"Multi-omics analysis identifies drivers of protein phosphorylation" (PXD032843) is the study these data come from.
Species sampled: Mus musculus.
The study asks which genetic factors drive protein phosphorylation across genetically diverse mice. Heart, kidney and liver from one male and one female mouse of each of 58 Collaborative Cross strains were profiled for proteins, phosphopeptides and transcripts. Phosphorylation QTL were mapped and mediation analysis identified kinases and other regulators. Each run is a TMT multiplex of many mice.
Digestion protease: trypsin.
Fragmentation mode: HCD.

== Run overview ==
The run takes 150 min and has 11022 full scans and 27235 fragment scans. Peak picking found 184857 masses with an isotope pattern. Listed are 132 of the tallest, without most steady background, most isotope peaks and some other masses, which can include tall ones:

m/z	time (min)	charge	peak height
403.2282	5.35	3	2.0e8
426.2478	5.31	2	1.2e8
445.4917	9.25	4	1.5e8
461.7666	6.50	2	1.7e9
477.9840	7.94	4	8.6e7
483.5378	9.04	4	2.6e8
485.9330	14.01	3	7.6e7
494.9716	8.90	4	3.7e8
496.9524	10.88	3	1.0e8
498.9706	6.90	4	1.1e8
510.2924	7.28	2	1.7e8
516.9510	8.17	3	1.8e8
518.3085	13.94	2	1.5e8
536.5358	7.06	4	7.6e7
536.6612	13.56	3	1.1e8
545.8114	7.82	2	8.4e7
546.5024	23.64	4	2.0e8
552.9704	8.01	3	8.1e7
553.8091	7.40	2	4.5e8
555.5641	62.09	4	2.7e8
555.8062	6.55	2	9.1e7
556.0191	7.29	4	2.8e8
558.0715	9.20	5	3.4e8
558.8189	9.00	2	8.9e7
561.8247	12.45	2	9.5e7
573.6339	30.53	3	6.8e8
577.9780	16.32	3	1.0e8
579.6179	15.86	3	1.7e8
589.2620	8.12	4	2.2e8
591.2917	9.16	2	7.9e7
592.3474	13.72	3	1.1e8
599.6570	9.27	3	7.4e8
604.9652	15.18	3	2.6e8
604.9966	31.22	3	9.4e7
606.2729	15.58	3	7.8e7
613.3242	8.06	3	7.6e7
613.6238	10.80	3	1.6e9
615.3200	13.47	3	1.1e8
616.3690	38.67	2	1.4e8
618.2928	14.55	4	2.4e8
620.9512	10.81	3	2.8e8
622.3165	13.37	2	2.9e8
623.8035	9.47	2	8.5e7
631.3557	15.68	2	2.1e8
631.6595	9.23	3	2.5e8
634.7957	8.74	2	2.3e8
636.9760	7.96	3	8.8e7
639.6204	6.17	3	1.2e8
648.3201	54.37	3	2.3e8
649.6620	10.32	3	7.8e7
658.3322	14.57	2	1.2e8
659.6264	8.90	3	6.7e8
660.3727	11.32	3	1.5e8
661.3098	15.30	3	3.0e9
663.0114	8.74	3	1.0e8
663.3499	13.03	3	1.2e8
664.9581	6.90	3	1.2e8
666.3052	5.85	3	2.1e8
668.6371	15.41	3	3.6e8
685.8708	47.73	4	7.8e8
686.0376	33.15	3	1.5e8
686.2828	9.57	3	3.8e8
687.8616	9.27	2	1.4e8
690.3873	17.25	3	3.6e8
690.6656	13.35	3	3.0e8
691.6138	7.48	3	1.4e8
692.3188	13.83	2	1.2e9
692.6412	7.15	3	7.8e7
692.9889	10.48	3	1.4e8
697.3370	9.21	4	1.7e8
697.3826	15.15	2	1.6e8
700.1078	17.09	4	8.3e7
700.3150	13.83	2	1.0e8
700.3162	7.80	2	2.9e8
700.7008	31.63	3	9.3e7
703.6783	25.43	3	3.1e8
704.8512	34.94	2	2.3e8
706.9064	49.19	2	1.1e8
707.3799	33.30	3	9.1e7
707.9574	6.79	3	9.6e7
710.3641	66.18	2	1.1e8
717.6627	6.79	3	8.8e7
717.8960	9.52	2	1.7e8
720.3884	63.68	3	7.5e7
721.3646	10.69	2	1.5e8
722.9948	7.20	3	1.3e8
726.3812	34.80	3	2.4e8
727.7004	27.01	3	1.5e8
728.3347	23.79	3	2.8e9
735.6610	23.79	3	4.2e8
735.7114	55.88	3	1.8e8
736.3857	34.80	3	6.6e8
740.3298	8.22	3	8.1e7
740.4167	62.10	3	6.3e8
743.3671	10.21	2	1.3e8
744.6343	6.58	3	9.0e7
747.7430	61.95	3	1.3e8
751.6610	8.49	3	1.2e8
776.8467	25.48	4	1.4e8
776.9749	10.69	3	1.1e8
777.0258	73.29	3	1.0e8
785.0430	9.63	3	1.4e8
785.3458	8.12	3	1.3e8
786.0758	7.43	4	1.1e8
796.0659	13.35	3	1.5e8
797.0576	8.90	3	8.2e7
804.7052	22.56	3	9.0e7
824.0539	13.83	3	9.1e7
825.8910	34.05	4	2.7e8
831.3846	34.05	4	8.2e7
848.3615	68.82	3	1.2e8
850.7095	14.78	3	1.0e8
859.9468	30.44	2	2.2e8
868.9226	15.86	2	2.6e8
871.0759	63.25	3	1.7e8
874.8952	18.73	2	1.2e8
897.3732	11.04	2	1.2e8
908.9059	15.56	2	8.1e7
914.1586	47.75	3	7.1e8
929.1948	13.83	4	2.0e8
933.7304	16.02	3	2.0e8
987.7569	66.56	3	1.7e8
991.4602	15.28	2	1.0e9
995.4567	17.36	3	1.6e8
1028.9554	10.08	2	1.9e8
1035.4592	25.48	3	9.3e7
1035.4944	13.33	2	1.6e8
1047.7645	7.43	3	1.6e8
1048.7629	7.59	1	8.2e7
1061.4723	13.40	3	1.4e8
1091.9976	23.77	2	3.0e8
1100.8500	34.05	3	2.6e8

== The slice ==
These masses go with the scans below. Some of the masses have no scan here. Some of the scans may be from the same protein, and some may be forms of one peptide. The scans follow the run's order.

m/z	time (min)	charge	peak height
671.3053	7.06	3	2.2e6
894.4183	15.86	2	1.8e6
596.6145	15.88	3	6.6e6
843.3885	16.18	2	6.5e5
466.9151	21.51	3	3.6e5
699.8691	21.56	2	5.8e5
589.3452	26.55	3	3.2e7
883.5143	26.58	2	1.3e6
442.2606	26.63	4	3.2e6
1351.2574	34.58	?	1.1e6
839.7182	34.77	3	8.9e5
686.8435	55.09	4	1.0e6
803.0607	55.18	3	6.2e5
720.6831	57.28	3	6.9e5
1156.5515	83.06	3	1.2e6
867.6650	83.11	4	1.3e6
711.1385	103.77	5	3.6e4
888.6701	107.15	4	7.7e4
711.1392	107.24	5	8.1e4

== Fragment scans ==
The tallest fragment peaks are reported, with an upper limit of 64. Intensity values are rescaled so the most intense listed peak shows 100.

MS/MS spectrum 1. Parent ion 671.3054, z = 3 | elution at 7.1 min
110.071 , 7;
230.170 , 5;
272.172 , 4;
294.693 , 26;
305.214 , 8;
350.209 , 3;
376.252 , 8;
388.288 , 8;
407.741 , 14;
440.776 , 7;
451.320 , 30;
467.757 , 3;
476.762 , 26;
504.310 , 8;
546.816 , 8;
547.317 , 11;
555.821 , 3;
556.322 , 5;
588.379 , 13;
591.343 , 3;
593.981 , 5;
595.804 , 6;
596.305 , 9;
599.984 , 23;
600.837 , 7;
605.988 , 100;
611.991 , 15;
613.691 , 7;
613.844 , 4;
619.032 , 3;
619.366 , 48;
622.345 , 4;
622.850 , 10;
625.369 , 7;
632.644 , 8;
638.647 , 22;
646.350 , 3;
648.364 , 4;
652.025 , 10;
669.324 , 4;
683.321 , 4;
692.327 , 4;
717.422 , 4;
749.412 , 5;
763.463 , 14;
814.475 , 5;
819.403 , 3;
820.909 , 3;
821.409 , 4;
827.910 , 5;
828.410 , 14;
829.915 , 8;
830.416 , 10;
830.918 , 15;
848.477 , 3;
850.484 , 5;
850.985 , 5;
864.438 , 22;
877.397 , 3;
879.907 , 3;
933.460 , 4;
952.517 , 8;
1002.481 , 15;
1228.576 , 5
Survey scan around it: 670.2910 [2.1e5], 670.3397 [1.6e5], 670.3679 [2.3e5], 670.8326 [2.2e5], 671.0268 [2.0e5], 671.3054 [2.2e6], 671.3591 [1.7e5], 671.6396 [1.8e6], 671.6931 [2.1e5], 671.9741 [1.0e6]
Rank 1: (+304.21)-AQSGTDS(+79.97)S(+79.97)PEHK(+304.21) - 98%
Protein: Serine/arginine repetitive matrix protein 2 (Srrm2, Q8BTI8)
Peak labels: 451.32 is y1, 294.69 is y2^2+, 864.44 is b6, 638.65 is p-98^3+, 407.74 is y4^2+, 588.38 is y2, 305.21 is whole tag, 504.31 is b2, 376.25 is b1, 110.07 is imm(H), 749.41 is b5, 814.48 is y4, 648.36 is b4, 933.46 is b7-98, 717.42 is y3, 591.34 is b3, 350.21 is y3-18^2+

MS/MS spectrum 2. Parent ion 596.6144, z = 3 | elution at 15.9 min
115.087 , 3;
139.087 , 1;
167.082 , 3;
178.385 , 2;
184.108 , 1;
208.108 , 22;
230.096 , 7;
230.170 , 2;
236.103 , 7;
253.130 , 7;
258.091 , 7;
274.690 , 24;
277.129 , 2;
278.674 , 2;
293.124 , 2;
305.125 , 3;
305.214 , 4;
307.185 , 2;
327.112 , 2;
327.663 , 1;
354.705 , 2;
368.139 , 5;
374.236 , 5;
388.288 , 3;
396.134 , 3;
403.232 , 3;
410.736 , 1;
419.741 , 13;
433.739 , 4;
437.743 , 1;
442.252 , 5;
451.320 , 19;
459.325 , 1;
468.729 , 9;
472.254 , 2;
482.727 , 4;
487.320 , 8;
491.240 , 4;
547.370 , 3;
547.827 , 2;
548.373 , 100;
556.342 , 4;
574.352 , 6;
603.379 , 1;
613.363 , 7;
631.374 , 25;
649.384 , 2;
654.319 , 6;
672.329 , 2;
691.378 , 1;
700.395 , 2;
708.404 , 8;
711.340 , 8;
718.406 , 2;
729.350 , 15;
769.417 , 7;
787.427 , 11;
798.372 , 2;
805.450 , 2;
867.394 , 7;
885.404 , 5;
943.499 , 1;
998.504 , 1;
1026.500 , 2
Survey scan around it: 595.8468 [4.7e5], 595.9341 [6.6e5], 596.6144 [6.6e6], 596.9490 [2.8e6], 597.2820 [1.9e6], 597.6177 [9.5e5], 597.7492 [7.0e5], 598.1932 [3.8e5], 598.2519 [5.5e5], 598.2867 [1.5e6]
Rank 1: (+304.21)-S(+79.97)LSGSS(+79.97)PC(+57.02)PK(+304.21) - 98%
Protein: Serine/arginine repetitive matrix protein 2 (Srrm2, Q8BTI8)
Peak labels: 548.37 is y2, 631.37 is b4-98, 274.69 is y2^2+, 451.32 is y1, 729.35 is b4, 711.34 is b4-18, 487.32 is b2-98, 708.40 is y3, 230.10 is internal PC(+57.02)-28, 258.09 is internal PC(+57.02), 574.35 is b3-98, 654.32 is b3-18, 885.40 is b6-98, 305.21 is whole tag, 403.23 is y4^2+, 354.71 is y3^2+, 672.33 is b3, 718.41 is b5-98, 798.37 is b5-18, 805.45 is y4, 437.74 is y5-98^2+, 691.38 is y3-17

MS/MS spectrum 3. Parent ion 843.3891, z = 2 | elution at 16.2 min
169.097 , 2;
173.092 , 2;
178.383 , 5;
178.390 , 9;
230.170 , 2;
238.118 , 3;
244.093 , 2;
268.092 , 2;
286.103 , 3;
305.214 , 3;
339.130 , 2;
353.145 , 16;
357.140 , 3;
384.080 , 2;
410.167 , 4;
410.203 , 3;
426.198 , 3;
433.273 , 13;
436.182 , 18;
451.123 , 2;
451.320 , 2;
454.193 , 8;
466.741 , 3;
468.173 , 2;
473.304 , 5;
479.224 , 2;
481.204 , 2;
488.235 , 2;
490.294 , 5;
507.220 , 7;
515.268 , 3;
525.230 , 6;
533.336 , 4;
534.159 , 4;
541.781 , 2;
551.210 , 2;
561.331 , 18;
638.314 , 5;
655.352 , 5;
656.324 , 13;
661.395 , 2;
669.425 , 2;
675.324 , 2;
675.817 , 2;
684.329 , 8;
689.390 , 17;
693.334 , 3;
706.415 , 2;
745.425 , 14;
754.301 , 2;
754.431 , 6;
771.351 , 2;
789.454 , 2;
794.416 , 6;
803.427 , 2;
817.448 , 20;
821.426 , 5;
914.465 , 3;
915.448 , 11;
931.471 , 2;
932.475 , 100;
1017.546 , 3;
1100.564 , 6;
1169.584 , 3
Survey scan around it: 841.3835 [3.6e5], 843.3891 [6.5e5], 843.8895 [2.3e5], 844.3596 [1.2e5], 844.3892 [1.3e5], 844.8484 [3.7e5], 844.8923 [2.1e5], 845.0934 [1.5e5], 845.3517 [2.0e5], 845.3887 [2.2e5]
Rank 1: (+304.21)-QGAQQDPAS(+79.97)DTAL - 70%; or (+304.21)-QGAQQDPASDT(+79.97)AL - 25%
Same sequence; the site is what is uncertain.
Protein: V-type proton ATPase subunit B, kidney isoform (Atp6v1b1, Q91YH6)
Peak labels under the best match: 932.48 is b6, 817.45 is b5, 561.33 is b3, 689.39 is b4, 656.32 is y7-98, 433.27 is b1, 915.45 is b6-17, 1100.56 is b8, 490.29 is b2, 533.34 is a3, 305.21 is whole tag, 1169.58 is b9-98, 914.47 is b6-18, 488.24 is y5-98, 169.10 is internal PA, 173.09 is internal TA, 244.09 is internal QD, 754.30 is y7, 789.45 is a5, 451.12 is internal DPAS(+79.97), 661.40 is a4, 771.35 is y8-98, 384.08 is internal S(+79.97)DT

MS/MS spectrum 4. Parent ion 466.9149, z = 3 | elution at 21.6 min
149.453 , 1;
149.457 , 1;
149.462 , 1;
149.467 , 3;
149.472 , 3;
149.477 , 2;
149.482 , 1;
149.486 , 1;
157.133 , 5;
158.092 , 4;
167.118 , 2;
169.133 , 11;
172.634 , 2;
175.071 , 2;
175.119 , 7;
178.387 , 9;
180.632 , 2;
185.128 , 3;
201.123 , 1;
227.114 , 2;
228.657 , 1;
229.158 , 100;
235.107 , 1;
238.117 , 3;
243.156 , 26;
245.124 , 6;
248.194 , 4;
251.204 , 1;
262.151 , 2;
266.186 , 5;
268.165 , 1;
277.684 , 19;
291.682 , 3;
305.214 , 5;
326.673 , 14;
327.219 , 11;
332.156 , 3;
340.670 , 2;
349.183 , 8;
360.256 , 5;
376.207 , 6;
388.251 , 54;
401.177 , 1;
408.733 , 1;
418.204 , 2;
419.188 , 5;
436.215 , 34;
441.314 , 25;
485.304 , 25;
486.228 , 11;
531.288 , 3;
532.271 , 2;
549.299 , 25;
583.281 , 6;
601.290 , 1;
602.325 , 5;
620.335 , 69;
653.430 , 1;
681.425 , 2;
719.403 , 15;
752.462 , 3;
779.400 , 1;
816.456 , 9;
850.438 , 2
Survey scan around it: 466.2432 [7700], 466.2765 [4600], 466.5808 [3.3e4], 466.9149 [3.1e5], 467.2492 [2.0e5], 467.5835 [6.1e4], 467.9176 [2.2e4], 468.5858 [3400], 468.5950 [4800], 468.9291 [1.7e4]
Rank 1: (+304.21)-T(+79.97)PPVALSSSR - 99%
Protein: Serine/arginine repetitive matrix protein 2 (Srrm2, Q8BTI8)
Peak labels: 620.34 is y6, 436.22 is y4, 485.30 is b2-98, 549.30 is y5, 719.40 is y7, 486.23 is b1, 816.46 is y8, 349.18 is y3, 175.12 is y1, 245.12 is y2-17, 583.28 is b2, 602.33 is y6-18, 157.13 is internal AL-28, 419.19 is y4-17, 305.21 is whole tag, 158.09 is y1-17, 752.46 is b5-98, 332.16 is y3-17, 185.13 is internal AL, 531.29 is y5-18, 418.20 is y4-18, 681.43 is b4-98, 262.15 is y2, 175.07 is internal SS, 850.44 is b5, 532.27 is y5-17, 408.73 is y8^2+, 201.12 is internal LS, 779.40 is b4, 268.17 is internal PVA

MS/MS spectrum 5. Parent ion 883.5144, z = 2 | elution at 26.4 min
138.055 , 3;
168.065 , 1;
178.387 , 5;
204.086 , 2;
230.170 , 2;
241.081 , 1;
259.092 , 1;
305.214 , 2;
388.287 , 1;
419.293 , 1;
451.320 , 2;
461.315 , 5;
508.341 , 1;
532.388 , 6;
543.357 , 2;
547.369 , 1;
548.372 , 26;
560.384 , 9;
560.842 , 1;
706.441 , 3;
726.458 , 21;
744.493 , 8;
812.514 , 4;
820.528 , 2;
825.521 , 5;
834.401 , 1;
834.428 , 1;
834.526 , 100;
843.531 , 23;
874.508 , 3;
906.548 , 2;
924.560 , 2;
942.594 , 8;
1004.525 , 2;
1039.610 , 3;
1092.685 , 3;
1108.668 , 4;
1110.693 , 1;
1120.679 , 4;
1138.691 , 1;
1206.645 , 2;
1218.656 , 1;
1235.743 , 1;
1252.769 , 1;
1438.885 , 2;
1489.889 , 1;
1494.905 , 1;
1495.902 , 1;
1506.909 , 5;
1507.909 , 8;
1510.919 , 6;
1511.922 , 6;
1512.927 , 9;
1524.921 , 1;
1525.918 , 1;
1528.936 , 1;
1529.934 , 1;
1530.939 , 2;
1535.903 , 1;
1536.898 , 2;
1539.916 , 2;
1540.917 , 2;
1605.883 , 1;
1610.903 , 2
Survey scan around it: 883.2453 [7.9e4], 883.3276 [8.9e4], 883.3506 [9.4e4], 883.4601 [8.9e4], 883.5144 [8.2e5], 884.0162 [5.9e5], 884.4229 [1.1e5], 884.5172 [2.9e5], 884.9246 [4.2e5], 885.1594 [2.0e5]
Rank 1: (+304.21)-RVPS(+79.97)PTPVPK(+304.21) - 99%
Protein: Serine/arginine repetitive matrix protein 2 (Srrm2, Q8BTI8)
Peak labels: 834.53 is p-98^2+, 548.37 is y2, 726.46 is b4-98, 560.38 is b2, 744.49 is y4, 942.59 is y6, 532.39 is a2, 461.32 is b1, 1108.67 is y8-98, 1120.68 is b8-98, 874.51 is p-18^2+, 1004.53 is b6-18, 924.56 is b6-98, 451.32 is y1, 543.36 is b2-17, 305.21 is whole tag, 1206.65 is y8, 1218.66 is b8, 560.84 is b8-98^2+

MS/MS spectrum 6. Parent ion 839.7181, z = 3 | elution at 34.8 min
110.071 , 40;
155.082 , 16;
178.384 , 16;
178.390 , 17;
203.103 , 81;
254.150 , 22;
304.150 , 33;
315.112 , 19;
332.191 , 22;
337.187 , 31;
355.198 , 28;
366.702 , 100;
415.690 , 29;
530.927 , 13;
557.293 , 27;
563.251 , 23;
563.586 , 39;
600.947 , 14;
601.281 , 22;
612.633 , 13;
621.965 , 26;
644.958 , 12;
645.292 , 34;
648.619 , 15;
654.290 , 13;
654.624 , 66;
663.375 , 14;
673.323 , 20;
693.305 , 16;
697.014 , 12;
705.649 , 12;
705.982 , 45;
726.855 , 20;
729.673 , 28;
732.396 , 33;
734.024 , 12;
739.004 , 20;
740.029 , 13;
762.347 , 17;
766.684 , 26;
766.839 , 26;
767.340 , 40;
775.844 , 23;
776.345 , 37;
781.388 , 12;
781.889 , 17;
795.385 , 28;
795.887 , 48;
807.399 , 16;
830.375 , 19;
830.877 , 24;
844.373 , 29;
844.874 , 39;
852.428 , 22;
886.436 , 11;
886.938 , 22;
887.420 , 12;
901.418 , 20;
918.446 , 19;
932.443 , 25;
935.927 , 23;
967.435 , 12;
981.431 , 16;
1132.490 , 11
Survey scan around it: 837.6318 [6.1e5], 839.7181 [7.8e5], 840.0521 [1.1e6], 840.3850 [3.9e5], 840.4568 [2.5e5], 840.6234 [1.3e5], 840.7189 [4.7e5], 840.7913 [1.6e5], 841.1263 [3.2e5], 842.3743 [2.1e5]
Rank 1: (+304.21)-SRDS(+79.97)PTGSSGSFHLC(+57.02)PGVTPS - 65%; or (+304.21)-SRDSPTGSSGS(+79.97)FHLC(+57.02)PGVTPS - 5%; or (+304.21)-SRDSPTGSS(+79.97)GSFHLC(+57.02)PGVTPS - 5%; or (+304.21)-SRDSPTGS(+79.97)SGSFHLC(+57.02)PGVTPS - 5%
Same sequence; the site is what is uncertain.
Protein: Serine/arginine repetitive matrix protein 2 (Srrm2, Q8BTI8)
Peak labels under the best match: 366.70 is b4-98^2+, 203.10 is y2, 795.89 is b13-98^2+ 13C, 110.07 is imm(H), 767.34 is b12-18^2+ 13C, 844.87 is b13^2+ 13C, 776.35 is b12^2+ 13C, 732.40 is b4-98, 304.15 is y3, 844.37 is b13^2+, 415.69 is b4^2+, 795.39 is b13-98^2+, 355.20 is internal PGVT, 557.29 is y6, 766.84 is b12-18^2+, 775.84 is b12^2+, 332.19 is b3^2+, 254.15 is internal PGV, 726.86 is b12-98^2+, 315.11 is internal C(+57.02)PG, 830.38 is b4, 155.08 is internal PG, 693.31 is b11-18^2+, 663.38 is b3

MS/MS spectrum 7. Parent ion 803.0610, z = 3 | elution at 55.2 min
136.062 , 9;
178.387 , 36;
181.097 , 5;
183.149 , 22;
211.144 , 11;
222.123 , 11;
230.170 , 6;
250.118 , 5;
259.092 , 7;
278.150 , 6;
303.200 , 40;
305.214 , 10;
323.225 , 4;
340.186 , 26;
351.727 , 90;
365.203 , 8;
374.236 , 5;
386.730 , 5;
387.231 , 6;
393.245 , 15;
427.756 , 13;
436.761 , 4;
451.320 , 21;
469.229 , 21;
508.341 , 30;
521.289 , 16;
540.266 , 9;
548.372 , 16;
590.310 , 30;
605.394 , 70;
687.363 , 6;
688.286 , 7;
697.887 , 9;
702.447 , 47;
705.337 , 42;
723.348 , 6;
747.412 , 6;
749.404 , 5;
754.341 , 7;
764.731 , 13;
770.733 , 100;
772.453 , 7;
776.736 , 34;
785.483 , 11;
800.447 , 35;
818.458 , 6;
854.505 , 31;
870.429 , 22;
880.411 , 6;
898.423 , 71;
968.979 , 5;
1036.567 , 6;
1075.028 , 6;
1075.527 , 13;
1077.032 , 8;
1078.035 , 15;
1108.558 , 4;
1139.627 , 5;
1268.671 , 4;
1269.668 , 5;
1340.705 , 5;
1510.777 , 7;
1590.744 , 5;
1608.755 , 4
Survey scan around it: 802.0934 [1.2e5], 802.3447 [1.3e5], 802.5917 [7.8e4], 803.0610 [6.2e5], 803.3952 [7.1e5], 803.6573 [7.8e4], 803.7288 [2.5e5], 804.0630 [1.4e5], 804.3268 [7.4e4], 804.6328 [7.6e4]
Rank 1: (+304.21)-TDS(+79.97)PLPLEEAST(+79.97)PPGK(+304.21) - 95%
Protein: Transmembrane protein 115 (Tmem115, Q9WUH1)
Peak labels: 351.73 is y4^2+, 898.42 is b5, 605.39 is y3, 702.45 is y4, 303.20 is y3^2+, 800.45 is b5-98, 590.31 is b3-98, 508.34 is y2, 340.19 is internal PLE, 183.15 is internal PL-28, 870.43 is a5, 451.32 is y1, 469.23 is internal PLEE, 521.29 is b2, 393.25 is y5-98^2+, 785.48 is y5-98, 211.14 is internal PL, 305.21 is whole tag, 540.27 is internal PLEEA, 688.29 is b3, 259.09 is internal EE, 880.41 is b5-18, 687.36 is b4-98, 1139.63 is b8-98, 1269.67 is b9-98 13C, 436.76 is y6-98^2+, 1268.67 is b9-98, 1108.56 is b7

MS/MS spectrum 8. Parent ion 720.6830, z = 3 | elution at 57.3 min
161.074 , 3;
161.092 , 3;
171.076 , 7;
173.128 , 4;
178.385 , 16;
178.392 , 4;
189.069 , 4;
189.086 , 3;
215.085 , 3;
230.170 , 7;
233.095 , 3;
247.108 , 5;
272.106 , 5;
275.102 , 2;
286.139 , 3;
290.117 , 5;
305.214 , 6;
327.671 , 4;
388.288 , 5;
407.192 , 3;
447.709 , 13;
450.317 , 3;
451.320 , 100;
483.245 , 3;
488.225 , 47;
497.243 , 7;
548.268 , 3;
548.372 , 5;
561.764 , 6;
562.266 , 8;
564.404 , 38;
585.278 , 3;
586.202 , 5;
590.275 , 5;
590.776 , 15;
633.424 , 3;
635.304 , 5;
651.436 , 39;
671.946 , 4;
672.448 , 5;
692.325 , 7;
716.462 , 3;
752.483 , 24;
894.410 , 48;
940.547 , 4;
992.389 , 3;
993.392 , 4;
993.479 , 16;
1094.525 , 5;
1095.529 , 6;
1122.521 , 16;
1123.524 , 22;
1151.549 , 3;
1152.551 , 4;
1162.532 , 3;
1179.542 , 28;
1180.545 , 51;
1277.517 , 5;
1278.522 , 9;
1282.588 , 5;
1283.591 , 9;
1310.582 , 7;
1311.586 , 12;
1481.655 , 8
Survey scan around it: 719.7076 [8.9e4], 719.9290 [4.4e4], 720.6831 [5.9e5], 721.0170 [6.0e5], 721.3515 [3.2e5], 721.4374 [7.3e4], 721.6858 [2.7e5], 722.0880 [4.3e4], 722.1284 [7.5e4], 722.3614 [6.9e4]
Rank 1: (+42.01)-S(+79.97)YGRPPPDVEGMTSLK(+304.21) - 99%
Protein: Serine/arginine-rich splicing factor 2 (Srsf2, Q62093)
Peak labels: 451.32 is y1, 894.41 is b8-98, 488.23 is b4-98, 651.44 is y3, 564.40 is y2, 1179.54 is b11-98, 752.48 is y4, 993.48 is b9-98, 1122.52 is b10-98, 447.71 is b8-98^2+, 497.24 is b9-98^2+, 171.08 is internal TS-18, 1310.58 is b12-98, 305.21 is whole tag, 561.76 is b10-98^2+, 586.20 is b4, 590.28 is b11-98^2+, 272.11 is internal GMT-18, 635.30 is internal PPPDVE, 290.12 is internal GMT, 1277.52 is b11, 940.55 is y6, 189.07 is internal GM, 993.39 is b8 13C, 992.39 is b8, 215.09 is internal MT-18, 407.19 is internal PPPD, 161.09 is internal TS-28, 161.07 is internal GM-28, 286.14 is internal VEG, 233.10 is internal MT, 585.28 is b5-98, 633.42 is y3-18, 189.09 is internal TS, 275.10 is b2-98

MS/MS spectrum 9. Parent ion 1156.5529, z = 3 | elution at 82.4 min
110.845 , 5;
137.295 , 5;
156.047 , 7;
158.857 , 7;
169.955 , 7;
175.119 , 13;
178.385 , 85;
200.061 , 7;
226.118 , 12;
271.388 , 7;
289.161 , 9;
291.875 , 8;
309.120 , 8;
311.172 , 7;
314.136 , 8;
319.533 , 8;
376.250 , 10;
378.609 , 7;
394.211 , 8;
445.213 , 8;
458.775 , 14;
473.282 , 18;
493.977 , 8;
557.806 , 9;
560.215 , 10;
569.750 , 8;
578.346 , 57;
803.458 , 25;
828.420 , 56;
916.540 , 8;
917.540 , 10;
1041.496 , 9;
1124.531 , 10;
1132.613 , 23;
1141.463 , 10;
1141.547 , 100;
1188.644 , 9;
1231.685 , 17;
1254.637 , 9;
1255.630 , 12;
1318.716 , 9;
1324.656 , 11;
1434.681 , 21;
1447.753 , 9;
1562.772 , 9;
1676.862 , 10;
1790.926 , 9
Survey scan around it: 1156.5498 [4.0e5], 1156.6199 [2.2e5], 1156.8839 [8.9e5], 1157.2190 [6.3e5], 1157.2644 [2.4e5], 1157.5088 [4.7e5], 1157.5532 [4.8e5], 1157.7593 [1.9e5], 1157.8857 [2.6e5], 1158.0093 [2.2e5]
Rank 1: (+304.21)-ATTPQLTDVSEDLDQQS(+79.97)LPSEPEEALNR - 99%
Protein: Reticulophagy regulator 2 (Retreg2, Q6NS82)
Peak labels: 1141.55 is y10, 578.35 is b3, 828.42 is y7, 803.46 is b5, 1132.61 is b8, 473.28 is y4, 1231.69 is b9, 175.12 is y1, 1255.63 is y11 13C, 226.12 is internal PQ, 376.25 is b1, 289.16 is y2, 1447.75 is b11, 1318.72 is b10, 1562.77 is b12, 1254.64 is y11, 916.54 is b6, 314.14 is internal PSE

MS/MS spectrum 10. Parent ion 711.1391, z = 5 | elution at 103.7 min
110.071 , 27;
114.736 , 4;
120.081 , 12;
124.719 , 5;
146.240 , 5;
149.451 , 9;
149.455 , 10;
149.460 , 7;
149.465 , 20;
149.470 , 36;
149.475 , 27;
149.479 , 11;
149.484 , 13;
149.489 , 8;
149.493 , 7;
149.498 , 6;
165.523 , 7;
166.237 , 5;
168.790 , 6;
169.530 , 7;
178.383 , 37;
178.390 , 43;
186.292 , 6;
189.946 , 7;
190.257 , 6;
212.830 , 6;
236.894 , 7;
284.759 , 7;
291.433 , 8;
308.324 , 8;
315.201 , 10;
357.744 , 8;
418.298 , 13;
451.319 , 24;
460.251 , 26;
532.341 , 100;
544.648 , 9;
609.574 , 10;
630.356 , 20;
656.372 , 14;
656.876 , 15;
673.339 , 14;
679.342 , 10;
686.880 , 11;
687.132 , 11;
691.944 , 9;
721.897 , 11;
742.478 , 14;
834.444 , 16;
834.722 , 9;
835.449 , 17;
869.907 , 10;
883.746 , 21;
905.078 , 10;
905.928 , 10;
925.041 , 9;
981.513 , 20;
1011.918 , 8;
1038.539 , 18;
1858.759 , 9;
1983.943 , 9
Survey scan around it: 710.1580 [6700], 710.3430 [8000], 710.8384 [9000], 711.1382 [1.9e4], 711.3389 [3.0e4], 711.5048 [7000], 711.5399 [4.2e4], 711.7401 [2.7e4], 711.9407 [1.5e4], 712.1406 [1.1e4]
Rank 1: (+304.21)-INPLFGHLDMHS(+79.97)GGQSGPM(+15.99)HGFGFGLPTSR - 45%; or (+304.21)-INPLFGHLDMHSGGQS(+79.97)GPM(+15.99)HGFGFGLPTSR - 35%; or (+304.21)-INPLFGHLDM(+15.99)HS(+79.97)GGQSGPMHGFGFGLPTSR - 10%
Same sequence; the site is what is uncertain.
Protein: Branched-chain alpha-ketoacid dehydrogenase kinase (Bckdk, O55028)
Peak labels under the best match: 532.34 is b2, 110.07 is imm(H), 460.25 is y4, 981.51 is y9, 630.36 is y6, 1038.54 is y10, 835.45 is y8 13C, 834.44 is y8, 656.88 is b9^2+ 13C, 742.48 is b4, 656.37 is b9^2+, 418.30 is b1, 120.08 is imm(F), 721.90 is b10^2+

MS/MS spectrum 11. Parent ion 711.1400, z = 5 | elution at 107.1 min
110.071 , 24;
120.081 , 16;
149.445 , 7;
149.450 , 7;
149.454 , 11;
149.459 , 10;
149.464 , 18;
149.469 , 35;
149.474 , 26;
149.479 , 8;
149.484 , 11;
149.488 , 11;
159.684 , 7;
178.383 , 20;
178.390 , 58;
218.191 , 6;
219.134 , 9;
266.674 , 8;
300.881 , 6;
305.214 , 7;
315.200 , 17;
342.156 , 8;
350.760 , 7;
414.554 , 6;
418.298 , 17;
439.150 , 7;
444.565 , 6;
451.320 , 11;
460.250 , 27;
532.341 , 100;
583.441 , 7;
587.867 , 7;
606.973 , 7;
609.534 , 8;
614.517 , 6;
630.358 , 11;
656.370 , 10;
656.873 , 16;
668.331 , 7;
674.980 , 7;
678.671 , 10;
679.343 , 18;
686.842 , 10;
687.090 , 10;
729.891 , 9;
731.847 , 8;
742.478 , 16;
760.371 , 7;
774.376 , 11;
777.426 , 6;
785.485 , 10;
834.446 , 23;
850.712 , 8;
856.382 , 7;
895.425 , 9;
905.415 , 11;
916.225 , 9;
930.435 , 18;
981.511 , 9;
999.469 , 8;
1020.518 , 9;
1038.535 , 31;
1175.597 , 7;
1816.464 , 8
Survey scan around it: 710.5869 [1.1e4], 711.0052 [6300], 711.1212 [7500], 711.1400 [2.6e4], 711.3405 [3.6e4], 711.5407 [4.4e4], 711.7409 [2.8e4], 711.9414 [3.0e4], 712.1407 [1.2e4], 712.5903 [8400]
Rank 1: (+304.21)-INPLFGHLDM(+15.99)HS(+79.97)GGQSGPMHGFGFGLPTSR - 85%
Protein: Branched-chain alpha-ketoacid dehydrogenase kinase (Bckdk, O55028)
Peak labels: 532.34 is b2, 1038.54 is y10, 460.25 is y4, 110.07 is imm(H), 834.45 is y8, 930.44 is b14-17^2+, 418.30 is b1, 120.08 is imm(F), 742.48 is b4, 774.38 is y15^2+, 630.36 is y6, 656.37 is b9^2+, 895.43 is y18^2+, 729.89 is b10^2+, 1020.52 is y10-18, 981.51 is y9, 342.16 is internal FGH, 1175.60 is y11, 305.21 is whole tag, 777.43 is y7

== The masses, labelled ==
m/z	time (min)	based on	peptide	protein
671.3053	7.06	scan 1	(+304.21)-AQSGTDS(+79.97)S(+79.97)PEHK(+304.21)	Srrm2
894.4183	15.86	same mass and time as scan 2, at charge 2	(+304.21)-S(+79.97)LSGSS(+79.97)PC(+57.02)PK(+304.21)	Srrm2
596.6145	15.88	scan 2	(+304.21)-S(+79.97)LSGSS(+79.97)PC(+57.02)PK(+304.21)	Srrm2
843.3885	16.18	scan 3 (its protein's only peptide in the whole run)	(+304.21)-QGAQQDPAS(+79.97)DTAL (site uncertain)	Atp6v1b1 (rests on one peptide)
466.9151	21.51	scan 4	(+304.21)-T(+79.97)PPVALSSSR	Srrm2
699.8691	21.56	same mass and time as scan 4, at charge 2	(+304.21)-T(+79.97)PPVALSSSR	Srrm2
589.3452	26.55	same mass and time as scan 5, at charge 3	(+304.21)-RVPS(+79.97)PTPVPK(+304.21)	Srrm2
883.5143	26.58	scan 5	(+304.21)-RVPS(+79.97)PTPVPK(+304.21)	Srrm2
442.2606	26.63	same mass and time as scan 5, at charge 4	(+304.21)-RVPS(+79.97)PTPVPK(+304.21)	Srrm2
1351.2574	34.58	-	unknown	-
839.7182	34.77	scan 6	(+304.21)-SRDS(+79.97)PTGSSGSFHLC(+57.02)PGVTPS (site uncertain)	Srrm2
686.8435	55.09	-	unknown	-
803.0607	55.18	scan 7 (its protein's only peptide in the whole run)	(+304.21)-TDS(+79.97)PLPLEEAST(+79.97)PPGK(+304.21)	Tmem115 (rests on one peptide)
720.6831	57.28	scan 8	(+42.01)-S(+79.97)YGRPPPDVEGMTSLK(+304.21)	Srsf2
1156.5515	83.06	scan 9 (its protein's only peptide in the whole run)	(+304.21)-ATTPQLTDVSEDLDQQS(+79.97)LPSEPEEALNR	Retreg2 (rests on one peptide)
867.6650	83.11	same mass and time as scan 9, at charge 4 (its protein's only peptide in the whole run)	(+304.21)-ATTPQLTDVSEDLDQQS(+79.97)LPSEPEEALNR	Retreg2 (rests on one peptide)
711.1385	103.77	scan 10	(+304.21)-INPLFGHLDMHS(+79.97)GGQSGPM(+15.99)HGFGFGLPTSR (site uncertain)	Bckdk
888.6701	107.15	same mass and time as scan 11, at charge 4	(+304.21)-INPLFGHLDM(+15.99)HS(+79.97)GGQSGPMHGFGFGLPTSR	Bckdk
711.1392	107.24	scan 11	(+304.21)-INPLFGHLDM(+15.99)HS(+79.97)GGQSGPMHGFGFGLPTSR	Bckdk

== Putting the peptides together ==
- Scans 1, 2, 4, 5 and 6: 5 peptides of Serine/arginine repetitive matrix protein 2 (Srrm2, Q8BTI8). These scans cover residues 773-782, 990-1010, 1570-1581, 2056-2065 and 2532-2541 of its 2703 residues.